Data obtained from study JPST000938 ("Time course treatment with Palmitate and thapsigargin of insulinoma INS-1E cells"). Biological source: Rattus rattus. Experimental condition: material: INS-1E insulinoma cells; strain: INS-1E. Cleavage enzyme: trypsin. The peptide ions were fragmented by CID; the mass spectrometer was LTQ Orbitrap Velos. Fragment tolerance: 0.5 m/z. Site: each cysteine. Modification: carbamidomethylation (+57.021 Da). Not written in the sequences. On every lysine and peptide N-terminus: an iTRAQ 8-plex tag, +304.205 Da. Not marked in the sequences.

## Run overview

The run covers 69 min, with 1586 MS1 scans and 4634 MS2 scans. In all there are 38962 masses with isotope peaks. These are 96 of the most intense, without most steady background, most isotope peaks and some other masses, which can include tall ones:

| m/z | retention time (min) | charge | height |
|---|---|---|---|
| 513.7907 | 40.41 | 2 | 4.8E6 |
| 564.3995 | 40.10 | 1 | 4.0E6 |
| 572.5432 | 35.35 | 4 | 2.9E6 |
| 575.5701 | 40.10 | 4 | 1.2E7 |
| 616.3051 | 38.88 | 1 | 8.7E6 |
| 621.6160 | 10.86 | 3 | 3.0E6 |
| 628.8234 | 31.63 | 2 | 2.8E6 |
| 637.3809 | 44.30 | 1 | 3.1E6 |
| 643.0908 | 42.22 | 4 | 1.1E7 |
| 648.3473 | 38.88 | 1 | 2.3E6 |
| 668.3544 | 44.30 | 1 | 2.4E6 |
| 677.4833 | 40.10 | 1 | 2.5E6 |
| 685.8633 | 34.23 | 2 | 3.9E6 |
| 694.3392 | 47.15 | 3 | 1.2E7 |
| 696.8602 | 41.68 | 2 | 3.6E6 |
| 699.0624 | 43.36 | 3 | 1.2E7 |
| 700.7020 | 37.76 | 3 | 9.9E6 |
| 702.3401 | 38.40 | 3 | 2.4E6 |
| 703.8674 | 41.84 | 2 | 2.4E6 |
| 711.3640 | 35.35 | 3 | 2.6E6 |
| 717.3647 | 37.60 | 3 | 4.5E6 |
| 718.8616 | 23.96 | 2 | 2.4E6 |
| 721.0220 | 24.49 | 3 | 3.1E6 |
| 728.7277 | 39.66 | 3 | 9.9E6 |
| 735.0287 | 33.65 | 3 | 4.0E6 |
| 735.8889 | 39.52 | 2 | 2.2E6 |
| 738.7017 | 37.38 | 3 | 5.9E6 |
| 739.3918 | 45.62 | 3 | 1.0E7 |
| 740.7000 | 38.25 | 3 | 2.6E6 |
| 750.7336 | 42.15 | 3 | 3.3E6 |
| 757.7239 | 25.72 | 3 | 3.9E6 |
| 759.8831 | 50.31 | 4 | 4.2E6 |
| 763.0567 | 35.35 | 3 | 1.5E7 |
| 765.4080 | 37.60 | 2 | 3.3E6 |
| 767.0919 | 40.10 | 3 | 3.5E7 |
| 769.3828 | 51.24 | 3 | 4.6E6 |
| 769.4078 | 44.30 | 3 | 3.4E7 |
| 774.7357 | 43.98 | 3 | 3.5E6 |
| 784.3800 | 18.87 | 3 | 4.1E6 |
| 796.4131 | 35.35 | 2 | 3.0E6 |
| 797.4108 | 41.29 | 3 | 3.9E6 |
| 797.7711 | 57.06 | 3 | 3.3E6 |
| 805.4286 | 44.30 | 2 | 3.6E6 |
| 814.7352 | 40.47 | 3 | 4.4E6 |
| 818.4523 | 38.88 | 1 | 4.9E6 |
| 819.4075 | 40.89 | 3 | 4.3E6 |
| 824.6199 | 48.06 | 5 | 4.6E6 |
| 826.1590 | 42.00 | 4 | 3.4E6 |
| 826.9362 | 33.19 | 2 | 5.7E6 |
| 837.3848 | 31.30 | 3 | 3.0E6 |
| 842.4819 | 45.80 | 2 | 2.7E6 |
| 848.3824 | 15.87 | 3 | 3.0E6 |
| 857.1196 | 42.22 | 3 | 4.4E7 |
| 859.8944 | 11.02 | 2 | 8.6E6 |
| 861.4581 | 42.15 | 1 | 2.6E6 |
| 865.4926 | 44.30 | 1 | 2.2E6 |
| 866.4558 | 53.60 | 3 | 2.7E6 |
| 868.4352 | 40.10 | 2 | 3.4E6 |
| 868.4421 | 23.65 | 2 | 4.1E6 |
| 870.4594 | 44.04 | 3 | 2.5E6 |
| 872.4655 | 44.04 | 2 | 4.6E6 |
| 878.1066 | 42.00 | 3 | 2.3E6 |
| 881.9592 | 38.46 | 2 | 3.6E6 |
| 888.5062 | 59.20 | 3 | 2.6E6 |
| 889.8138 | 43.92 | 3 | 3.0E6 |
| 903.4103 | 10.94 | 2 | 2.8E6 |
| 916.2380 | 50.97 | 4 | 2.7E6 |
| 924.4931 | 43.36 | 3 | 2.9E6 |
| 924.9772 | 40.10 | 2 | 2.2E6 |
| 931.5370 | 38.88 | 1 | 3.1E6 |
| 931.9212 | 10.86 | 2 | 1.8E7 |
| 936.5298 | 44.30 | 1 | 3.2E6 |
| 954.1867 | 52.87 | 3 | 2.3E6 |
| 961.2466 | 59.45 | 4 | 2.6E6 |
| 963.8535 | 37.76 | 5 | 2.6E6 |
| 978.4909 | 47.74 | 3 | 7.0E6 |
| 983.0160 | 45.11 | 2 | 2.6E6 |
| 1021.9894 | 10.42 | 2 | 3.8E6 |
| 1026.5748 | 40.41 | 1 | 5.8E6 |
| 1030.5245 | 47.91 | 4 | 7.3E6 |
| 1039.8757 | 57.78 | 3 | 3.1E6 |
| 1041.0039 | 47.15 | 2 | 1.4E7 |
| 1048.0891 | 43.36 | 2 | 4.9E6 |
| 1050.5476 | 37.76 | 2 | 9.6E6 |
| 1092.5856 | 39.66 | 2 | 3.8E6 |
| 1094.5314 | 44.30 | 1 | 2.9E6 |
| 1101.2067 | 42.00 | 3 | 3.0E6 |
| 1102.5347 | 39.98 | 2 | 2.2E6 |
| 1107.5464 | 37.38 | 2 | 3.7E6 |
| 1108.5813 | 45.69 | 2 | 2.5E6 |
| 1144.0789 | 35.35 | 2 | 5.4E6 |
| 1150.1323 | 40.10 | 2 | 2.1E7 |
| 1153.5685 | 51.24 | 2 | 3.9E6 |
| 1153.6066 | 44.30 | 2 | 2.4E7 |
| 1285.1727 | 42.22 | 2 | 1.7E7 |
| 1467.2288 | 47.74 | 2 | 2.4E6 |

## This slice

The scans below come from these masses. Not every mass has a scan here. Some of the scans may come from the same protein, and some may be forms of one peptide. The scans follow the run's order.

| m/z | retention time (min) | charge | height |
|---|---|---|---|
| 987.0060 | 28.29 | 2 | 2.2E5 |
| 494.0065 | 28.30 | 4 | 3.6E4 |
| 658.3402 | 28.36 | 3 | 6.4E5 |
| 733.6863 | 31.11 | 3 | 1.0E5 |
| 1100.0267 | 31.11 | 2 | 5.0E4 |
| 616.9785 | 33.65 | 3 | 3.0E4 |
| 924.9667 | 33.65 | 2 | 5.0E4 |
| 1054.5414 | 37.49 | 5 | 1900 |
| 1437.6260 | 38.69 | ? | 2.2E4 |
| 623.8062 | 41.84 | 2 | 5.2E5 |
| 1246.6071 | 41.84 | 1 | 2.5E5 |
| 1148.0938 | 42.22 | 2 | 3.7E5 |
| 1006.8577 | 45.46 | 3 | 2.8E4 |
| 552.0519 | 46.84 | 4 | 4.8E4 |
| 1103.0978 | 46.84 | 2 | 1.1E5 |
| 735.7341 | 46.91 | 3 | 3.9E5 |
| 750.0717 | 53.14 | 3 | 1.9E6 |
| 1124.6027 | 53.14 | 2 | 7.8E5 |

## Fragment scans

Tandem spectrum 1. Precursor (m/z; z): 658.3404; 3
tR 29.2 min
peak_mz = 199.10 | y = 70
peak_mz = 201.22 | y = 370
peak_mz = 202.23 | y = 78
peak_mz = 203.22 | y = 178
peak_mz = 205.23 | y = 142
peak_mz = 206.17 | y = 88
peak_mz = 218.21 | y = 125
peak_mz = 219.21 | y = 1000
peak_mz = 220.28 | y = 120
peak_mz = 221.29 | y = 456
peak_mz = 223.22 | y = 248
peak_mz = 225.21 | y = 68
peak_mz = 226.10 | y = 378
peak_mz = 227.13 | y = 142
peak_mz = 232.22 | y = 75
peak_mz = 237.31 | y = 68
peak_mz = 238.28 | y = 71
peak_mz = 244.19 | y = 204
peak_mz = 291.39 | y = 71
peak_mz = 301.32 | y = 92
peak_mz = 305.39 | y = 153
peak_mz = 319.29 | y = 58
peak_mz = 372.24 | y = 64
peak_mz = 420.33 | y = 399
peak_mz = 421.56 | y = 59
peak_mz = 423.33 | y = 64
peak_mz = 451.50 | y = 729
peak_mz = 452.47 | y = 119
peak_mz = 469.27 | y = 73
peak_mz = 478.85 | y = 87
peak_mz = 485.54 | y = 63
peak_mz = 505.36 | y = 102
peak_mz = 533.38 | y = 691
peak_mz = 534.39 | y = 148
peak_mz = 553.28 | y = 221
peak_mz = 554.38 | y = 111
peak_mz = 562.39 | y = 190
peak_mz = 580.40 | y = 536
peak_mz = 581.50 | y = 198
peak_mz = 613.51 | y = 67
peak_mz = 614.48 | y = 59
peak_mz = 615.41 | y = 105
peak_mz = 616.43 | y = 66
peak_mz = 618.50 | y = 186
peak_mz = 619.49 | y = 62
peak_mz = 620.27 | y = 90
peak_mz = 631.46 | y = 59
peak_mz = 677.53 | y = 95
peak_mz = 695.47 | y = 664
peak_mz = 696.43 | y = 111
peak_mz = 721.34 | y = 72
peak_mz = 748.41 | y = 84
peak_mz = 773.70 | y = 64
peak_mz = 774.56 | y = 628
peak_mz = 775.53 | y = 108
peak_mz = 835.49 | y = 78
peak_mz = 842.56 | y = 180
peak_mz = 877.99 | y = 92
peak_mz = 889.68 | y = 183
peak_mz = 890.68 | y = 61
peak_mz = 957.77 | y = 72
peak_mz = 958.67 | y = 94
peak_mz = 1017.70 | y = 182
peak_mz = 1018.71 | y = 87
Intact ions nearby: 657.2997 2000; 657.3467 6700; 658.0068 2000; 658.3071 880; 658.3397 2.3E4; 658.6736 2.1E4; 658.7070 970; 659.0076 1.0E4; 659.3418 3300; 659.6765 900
Matches:
1) DLIQDQNM[Oxidation]DEK - firm, 99%
What each peak is: 420.33 [b1], 451.50 [y1], 452.47 [y1 isotope], 478.85 [y5²⁺], 505.36 [a2], 533.38 [b2], 534.39 [b2 isotope], 562.39 [y2-H2O], 580.40 [y2], 581.50 [y2 isotope], 618.50 [a3], 677.53 [y3-H2O], 695.47 [y3], 696.43 [y3 isotope], 774.56 [b4], 775.53 [b4 isotope], 842.56 [y4], 889.68 [b5], 890.68 [b5 isotope], 1017.70 [b6], 1018.71 [b6 isotope]

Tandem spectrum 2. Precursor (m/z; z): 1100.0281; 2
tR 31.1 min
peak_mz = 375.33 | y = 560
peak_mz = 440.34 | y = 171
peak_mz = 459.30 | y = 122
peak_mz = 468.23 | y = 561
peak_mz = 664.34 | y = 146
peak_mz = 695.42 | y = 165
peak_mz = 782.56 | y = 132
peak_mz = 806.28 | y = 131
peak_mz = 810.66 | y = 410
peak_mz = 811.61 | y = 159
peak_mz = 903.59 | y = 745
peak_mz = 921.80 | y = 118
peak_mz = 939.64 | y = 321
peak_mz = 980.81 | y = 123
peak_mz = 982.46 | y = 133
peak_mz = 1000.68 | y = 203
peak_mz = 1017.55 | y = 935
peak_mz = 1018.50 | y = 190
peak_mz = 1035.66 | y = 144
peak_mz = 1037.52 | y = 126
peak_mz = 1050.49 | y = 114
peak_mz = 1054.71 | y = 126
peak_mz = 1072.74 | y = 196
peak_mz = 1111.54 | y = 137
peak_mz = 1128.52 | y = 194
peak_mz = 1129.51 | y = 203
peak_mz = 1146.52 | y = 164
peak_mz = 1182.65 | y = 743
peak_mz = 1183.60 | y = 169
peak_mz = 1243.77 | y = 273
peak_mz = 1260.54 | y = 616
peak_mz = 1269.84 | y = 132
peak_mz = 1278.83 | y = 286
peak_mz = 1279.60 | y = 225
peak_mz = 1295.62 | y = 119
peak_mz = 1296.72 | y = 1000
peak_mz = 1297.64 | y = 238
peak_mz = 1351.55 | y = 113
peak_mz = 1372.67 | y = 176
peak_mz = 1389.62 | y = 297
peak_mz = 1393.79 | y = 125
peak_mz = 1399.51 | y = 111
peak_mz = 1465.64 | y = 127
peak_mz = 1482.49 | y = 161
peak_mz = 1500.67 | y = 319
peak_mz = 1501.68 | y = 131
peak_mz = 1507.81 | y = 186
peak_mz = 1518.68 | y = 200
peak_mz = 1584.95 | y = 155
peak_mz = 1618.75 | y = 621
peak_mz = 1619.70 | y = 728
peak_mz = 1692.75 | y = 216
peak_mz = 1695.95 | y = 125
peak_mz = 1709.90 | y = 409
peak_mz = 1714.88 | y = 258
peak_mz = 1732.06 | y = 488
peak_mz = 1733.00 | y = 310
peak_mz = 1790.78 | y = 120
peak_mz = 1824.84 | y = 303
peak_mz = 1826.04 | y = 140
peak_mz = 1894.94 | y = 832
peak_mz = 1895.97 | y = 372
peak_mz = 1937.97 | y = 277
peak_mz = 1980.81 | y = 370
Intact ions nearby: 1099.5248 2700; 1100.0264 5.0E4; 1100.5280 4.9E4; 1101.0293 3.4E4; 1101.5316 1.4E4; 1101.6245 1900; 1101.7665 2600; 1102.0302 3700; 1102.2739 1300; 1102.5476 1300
Matches:
1) YITQENENPNSDDISR - firm, 99%
What each peak is: 375.33 [y3], 440.34 [a1], 468.23 [b1], 664.34 [b3-H2O], 695.42 [y12²⁺], 782.56 [a4], 810.66 [b4], 811.61 [b4 isotope], 903.59 [y8], 939.64 [b5], 1017.55 [y9], 1018.50 [y9 isotope], 1035.66 [b6-H2O], 1128.52 [y10-H2O], 1129.51 [y10-NH3], 1146.52 [y10], 1182.65 [b7], 1183.60 [b7 isotope], 1260.54 [y11], 1296.72 [b8], 1297.64 [b8 isotope], 1372.67 [y12-NH3], 1389.62 [y12], 1393.79 [b9], 1500.67 [y13-NH3], 1501.68 [y13-NH3 isotope], 1507.81 [b10], 1618.75 [y14], 1619.70 [y14 isotope], 1692.75 [b12-NH3], 1709.90 [b12], 1714.88 [y15-NH3], 1732.06 [y15], 1733.00 [y15 isotope], 1824.84 [b13], 1826.04 [b13 isotope], 1937.97 [b14]

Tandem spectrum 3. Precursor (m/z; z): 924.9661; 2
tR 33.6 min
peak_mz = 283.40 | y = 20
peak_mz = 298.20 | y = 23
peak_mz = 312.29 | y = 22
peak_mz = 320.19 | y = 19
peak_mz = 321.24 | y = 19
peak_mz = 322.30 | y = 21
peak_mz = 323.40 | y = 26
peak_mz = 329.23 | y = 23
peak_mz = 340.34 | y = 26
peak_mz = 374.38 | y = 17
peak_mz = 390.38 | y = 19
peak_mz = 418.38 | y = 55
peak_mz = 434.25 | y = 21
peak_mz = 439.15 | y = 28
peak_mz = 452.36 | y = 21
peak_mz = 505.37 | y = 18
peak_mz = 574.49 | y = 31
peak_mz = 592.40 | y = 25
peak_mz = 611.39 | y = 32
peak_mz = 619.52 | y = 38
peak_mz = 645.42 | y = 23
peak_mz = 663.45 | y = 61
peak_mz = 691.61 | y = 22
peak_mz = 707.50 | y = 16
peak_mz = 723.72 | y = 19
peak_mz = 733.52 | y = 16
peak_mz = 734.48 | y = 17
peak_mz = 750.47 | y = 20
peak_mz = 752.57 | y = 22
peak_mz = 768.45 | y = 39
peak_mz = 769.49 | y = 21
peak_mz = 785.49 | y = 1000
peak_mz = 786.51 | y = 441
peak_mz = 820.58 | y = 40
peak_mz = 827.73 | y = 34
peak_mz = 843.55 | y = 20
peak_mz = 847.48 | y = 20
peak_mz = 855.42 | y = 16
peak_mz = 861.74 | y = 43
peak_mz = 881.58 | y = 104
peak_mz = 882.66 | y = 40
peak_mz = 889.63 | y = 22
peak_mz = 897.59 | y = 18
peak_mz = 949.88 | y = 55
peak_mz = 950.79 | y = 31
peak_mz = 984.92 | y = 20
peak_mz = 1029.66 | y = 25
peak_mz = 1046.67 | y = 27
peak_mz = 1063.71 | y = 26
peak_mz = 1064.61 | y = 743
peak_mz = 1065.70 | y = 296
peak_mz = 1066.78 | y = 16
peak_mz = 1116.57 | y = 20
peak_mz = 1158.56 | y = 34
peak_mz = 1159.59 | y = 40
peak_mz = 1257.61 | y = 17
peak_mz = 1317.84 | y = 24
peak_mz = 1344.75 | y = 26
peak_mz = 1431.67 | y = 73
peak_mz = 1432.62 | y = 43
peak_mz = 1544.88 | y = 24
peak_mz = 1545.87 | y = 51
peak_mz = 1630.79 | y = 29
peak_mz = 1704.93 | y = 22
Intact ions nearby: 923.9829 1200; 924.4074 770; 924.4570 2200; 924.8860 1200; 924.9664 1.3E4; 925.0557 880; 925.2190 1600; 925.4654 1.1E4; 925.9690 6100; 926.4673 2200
Matches:
1) LSSVEEDPGVNQDR - firm, 99%
What each peak is: 390.38 [a1], 505.37 [b2], 574.49 [b3-H2O], 592.40 [b3], 663.45 [a4], 691.61 [b4], 768.45 [y7-NH3], 769.49 [y7-NH3 isotope], 785.49 [y7], 786.51 [y7 isotope], 820.58 [b5], 1029.66 [y9], 1046.67 [b7-H2O], 1064.61 [b7], 1065.70 [b7 isotope], 1158.56 [y10], 1317.84 [b10], 1344.75 [y12], 1431.67 [y13], 1432.62 [y13 isotope]

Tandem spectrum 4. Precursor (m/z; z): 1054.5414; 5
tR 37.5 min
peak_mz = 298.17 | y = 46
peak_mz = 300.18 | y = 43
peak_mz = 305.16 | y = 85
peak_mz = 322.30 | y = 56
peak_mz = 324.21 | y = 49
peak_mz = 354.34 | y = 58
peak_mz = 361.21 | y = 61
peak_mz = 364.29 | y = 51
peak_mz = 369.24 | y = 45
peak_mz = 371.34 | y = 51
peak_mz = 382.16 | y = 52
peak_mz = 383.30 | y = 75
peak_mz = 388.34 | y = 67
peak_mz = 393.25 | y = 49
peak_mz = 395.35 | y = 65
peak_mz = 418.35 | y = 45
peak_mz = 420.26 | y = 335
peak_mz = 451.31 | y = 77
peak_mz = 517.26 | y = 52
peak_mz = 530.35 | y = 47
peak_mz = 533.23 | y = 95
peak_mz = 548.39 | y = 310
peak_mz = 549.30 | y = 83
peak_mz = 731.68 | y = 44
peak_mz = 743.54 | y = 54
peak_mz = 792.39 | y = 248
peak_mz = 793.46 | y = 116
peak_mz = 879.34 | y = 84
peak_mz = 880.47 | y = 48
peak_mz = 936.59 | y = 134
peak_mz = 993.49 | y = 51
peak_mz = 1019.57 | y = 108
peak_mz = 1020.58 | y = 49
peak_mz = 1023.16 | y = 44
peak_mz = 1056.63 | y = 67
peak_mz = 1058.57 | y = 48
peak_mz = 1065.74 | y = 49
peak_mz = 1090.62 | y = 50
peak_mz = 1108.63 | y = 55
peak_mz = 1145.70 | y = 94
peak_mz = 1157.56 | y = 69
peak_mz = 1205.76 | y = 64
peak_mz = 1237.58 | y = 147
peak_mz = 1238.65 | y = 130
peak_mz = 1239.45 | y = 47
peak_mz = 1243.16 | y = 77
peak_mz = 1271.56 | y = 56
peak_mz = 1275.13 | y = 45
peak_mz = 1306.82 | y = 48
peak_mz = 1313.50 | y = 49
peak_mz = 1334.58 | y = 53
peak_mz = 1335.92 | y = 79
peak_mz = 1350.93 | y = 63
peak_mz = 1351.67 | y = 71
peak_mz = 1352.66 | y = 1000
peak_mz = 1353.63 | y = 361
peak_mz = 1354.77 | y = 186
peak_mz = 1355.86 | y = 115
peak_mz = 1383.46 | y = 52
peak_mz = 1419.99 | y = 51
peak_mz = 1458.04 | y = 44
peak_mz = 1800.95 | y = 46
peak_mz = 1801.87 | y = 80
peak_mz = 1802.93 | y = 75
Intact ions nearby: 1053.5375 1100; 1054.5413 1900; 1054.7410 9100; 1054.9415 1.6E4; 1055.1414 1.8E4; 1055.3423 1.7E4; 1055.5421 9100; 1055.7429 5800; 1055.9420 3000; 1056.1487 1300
Matches:
1) DYCGCM[Oxidation]IIEDEEAPIAITLDDTKPDGSLPAIMGFILARK selected as M+1 - speculative, 30%
2) DYCGCMIIEDEEAPIAITLDDTKPDGSLPAIM[Oxidation]GFILARK selected as M+1 - speculative, 20%
What each peak is, taking the likeliest candidate: 420.26 [b1], 451.31 [y1], 1090.62 [y7-H2O], 1108.63 [y7], 1352.66 [y9], 1353.63 [y9 isotope]

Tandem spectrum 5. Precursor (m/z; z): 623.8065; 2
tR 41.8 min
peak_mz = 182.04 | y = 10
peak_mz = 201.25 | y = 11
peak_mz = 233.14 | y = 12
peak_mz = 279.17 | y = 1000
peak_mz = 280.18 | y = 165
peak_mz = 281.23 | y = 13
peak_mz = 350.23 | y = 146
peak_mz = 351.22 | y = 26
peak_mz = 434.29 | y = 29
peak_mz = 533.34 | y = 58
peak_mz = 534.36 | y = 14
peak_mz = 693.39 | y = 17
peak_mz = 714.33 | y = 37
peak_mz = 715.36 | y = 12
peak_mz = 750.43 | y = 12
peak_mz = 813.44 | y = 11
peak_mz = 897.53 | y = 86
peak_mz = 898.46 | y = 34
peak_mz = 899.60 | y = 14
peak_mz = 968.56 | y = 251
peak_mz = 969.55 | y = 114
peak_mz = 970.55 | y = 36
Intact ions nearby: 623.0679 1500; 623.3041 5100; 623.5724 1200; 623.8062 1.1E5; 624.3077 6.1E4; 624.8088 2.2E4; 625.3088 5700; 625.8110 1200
Matches:
1) EVCGFAPY - firm, 99%
What each peak is: 279.17 [y2], 350.23 [y3], 351.22 [y3 isotope], 434.29 [b1], 533.34 [b2], 534.36 [b2 isotope], 693.39 [b3], 714.33 [y6], 715.36 [y6 isotope], 750.43 [b4], 897.53 [b5], 898.46 [b5 isotope], 968.56 [b6], 969.55 [b6 isotope]

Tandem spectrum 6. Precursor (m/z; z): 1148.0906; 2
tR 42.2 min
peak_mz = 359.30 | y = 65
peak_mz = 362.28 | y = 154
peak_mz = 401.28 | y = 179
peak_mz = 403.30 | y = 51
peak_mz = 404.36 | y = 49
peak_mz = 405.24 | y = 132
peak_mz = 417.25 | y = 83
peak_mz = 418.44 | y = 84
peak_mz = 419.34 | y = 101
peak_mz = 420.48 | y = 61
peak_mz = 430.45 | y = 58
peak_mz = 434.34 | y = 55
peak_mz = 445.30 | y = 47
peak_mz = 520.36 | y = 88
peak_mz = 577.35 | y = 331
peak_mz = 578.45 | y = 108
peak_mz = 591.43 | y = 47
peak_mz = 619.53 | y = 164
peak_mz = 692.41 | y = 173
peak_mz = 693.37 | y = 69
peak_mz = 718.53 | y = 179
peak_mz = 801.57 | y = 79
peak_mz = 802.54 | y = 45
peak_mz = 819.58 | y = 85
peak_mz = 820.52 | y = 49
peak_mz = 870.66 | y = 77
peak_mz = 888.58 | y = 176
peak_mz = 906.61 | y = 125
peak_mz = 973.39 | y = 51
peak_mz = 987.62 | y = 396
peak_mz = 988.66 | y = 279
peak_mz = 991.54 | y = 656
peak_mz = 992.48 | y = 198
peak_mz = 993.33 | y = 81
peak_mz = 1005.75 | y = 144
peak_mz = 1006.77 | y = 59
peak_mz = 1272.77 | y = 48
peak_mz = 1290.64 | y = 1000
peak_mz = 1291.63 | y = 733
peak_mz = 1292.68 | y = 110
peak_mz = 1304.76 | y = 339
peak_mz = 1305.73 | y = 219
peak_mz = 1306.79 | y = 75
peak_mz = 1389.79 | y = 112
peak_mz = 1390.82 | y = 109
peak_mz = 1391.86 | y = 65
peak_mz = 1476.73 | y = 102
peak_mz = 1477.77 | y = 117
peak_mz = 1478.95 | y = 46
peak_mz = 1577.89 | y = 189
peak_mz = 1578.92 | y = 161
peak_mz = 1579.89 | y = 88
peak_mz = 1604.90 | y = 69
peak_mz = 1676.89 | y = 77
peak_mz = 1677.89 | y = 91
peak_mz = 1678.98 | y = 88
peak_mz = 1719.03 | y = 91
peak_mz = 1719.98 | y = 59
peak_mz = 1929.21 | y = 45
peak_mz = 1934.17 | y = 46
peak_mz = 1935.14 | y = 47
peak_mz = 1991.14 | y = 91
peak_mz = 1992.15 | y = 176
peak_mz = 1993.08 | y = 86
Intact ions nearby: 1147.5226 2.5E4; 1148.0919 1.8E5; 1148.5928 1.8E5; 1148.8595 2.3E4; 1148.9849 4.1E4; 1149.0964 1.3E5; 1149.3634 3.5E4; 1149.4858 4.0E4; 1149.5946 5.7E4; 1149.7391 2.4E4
Matches:
1) GTGVVTSVPSDSPDDFAALR - firm, 99%
What each peak is: 359.30 [y3], 362.28 [b1], 430.45 [y4], 445.30 [b2-H2O], 520.36 [b3], 577.35 [y5], 578.45 [y5 isotope], 591.43 [a4], 619.53 [b4], 692.41 [y6], 693.37 [y6 isotope], 718.53 [b5], 801.57 [b6-H2O], 819.58 [b6], 820.52 [b6 isotope], 888.58 [b7-H2O], 906.61 [b7], 987.62 [b8-H2O], 988.66 [b8-H2O isotope], 991.54 [y9], 992.48 [y9 isotope], 1005.75 [b8], 1006.77 [b8 isotope], 1272.77 [y12-H2O], 1290.64 [y12], 1291.63 [y12 isotope], 1304.76 [b11], 1305.73 [b11 isotope], 1389.79 [y13], 1390.82 [y13 isotope], 1476.73 [y14], 1477.77 [y14 isotope], 1577.89 [y15], 1578.92 [y15 isotope], 1676.89 [y16], 1677.89 [y16 isotope], 1719.03 [b15], 1719.98 [b15 isotope], 1934.17 [y19], 1935.14 [y19 isotope]

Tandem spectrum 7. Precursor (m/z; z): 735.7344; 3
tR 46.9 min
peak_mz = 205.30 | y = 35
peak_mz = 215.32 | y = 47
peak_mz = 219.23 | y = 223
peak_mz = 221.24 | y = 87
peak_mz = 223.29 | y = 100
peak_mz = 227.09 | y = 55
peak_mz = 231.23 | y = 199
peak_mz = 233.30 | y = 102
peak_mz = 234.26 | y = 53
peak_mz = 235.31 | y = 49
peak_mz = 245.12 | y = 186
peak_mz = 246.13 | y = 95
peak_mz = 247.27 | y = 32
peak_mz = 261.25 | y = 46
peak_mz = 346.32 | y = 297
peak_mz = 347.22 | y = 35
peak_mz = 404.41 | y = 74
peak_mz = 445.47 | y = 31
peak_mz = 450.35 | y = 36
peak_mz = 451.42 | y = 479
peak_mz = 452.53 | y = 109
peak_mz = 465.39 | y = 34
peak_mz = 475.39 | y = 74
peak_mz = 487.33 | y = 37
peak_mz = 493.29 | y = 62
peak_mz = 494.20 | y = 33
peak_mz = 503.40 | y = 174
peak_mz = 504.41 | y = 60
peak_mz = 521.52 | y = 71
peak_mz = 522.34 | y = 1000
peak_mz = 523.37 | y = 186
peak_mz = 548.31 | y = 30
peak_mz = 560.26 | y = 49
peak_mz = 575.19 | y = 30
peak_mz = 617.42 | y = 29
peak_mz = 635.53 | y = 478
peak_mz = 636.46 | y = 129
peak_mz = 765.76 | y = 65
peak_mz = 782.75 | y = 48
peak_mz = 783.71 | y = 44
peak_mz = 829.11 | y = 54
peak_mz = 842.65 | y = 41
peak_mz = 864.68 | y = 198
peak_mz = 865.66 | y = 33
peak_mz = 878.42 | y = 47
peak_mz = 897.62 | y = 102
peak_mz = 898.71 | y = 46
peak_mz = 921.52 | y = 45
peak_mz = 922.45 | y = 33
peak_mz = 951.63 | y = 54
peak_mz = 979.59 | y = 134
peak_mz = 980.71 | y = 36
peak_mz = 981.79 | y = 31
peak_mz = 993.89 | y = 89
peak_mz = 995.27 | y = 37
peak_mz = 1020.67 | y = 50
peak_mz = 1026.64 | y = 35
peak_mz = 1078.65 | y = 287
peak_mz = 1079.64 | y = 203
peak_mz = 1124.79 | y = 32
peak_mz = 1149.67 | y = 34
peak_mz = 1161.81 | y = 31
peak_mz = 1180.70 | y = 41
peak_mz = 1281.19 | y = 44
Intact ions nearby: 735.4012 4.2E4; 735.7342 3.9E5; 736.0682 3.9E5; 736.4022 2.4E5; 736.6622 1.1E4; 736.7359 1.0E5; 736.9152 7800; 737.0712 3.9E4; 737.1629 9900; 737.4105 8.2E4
Matches:
1) VVDM[Oxidation]VDVTEDFLAK - firm, 99%
What each peak is: 404.41 [b1], 451.42 [y1], 452.53 [y1 isotope], 475.39 [a2], 503.40 [b2], 522.34 [y2], 523.37 [y2 isotope], 635.53 [y3], 636.46 [y3 isotope], 842.65 [b12²⁺], 864.68 [b5], 865.66 [b5 isotope], 897.62 [y5], 898.71 [y5 isotope], 951.63 [a6], 979.59 [b6], 980.71 [b6 isotope], 1026.64 [y6], 1078.65 [b7], 1079.64 [b7 isotope]

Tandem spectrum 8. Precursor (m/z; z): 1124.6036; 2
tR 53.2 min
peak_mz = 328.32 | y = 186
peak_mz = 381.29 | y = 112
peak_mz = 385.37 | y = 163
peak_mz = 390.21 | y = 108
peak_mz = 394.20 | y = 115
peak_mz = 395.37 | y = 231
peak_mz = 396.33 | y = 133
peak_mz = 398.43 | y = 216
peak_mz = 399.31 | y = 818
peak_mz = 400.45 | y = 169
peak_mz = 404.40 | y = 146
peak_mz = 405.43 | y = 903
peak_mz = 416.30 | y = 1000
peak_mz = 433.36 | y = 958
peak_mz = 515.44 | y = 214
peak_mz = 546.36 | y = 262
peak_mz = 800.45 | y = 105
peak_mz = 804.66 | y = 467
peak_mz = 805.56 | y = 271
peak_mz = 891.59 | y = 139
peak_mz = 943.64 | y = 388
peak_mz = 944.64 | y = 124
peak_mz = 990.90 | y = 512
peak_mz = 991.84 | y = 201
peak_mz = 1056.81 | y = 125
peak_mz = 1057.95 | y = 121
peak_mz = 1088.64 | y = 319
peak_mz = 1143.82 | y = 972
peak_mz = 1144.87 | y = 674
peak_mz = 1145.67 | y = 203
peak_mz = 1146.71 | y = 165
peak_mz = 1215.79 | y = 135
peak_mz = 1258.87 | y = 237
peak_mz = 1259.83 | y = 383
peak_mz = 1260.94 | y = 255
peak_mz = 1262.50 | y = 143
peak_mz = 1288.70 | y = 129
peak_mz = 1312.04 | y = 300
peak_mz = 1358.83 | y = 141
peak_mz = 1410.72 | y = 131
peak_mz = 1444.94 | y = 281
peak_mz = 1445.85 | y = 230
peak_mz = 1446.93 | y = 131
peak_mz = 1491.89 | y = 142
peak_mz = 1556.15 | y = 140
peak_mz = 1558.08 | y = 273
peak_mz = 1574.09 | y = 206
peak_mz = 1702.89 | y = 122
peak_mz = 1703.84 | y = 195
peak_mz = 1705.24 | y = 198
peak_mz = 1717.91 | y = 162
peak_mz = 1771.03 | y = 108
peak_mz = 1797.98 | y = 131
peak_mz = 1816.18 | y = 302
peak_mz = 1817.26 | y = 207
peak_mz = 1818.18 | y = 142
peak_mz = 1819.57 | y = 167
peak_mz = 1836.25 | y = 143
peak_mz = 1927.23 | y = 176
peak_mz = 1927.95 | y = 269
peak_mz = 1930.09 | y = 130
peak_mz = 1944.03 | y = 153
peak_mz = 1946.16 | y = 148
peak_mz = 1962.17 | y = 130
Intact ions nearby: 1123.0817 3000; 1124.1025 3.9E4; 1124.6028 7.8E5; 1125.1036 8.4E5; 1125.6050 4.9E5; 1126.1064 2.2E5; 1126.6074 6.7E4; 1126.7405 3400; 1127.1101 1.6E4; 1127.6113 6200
Matches:
1) QLEESVDSLGEELVQLR - firm, 99%
What each peak is: 398.43 [y3-H2O], 399.31 [y3-NH3], 400.45 [y3-NH3 isotope], 405.43 [a1], 416.30 [y3], 433.36 [b1], 515.44 [y4], 546.36 [b2], 804.66 [b4], 805.56 [b4 isotope], 891.59 [b5], 943.64 [y8], 944.64 [y8 isotope], 990.90 [b6], 991.84 [b6 isotope], 1056.81 [y9], 1088.64 [b7-NH3], 1143.82 [y10], 1144.87 [y10 isotope], 1258.87 [y11], 1288.70 [b9-NH3], 1444.94 [y13], 1445.85 [y13 isotope], 1491.89 [b11], 1574.09 [y14], 1702.89 [y15], 1797.98 [y16-H2O], 1816.18 [y16], 1817.26 [y16 isotope], 1944.03 [b15-NH3]

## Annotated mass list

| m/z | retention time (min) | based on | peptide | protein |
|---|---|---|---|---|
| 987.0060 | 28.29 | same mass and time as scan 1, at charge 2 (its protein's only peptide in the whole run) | DLIQDQNM[Oxidation]DEK | Pnn (rests on one peptide) |
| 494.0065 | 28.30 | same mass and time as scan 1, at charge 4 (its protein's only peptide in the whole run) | DLIQDQNM[Oxidation]DEK | Pnn (rests on one peptide) |
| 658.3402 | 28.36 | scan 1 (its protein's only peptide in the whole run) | DLIQDQNM[Oxidation]DEK | Pnn (rests on one peptide) |
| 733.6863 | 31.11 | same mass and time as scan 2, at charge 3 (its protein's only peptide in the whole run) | YITQENENPNSDDISR | Fstl5 (rests on one peptide) |
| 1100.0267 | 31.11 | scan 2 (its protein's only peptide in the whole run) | YITQENENPNSDDISR | Fstl5 (rests on one peptide) |
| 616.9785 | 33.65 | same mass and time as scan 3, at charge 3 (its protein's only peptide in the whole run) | LSSVEEDPGVNQDR | Hmgcr (rests on one peptide) |
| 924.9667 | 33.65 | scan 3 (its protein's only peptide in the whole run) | LSSVEEDPGVNQDR | Hmgcr (rests on one peptide) |
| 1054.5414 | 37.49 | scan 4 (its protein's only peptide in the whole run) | DYCGCM[Oxidation]IIEDEEAPIAITLDDTKPDGSLPAIMGFILARK selected as M+1 (only a guess) | Maoa, if the peptide is right (rests on one peptide) |
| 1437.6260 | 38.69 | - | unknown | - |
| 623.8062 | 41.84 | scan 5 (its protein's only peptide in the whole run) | EVCGFAPY | 60S ribosomal protein L36 (A0ABK0LSU1) (rests on one peptide) |
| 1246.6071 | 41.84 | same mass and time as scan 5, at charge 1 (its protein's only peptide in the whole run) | EVCGFAPY | 60S ribosomal protein L36 (A0ABK0LSU1) (rests on one peptide) |
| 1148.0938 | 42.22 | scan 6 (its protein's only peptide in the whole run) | GTGVVTSVPSDSPDDFAALR | Lars1 (rests on one peptide) |
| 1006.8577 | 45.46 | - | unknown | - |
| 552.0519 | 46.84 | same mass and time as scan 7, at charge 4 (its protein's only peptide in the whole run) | VVDM[Oxidation]VDVTEDFLAK | Ntmt1 (rests on one peptide) |
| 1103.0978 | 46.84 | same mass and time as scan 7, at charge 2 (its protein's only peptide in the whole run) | VVDM[Oxidation]VDVTEDFLAK | Ntmt1 (rests on one peptide) |
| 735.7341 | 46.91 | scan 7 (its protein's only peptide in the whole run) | VVDM[Oxidation]VDVTEDFLAK | Ntmt1 (rests on one peptide) |
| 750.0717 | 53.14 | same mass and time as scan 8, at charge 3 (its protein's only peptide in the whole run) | QLEESVDSLGEELVQLR | Kif5b (rests on one peptide) |
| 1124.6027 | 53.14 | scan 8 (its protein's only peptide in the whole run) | QLEESVDSLGEELVQLR | Kif5b (rests on one peptide) |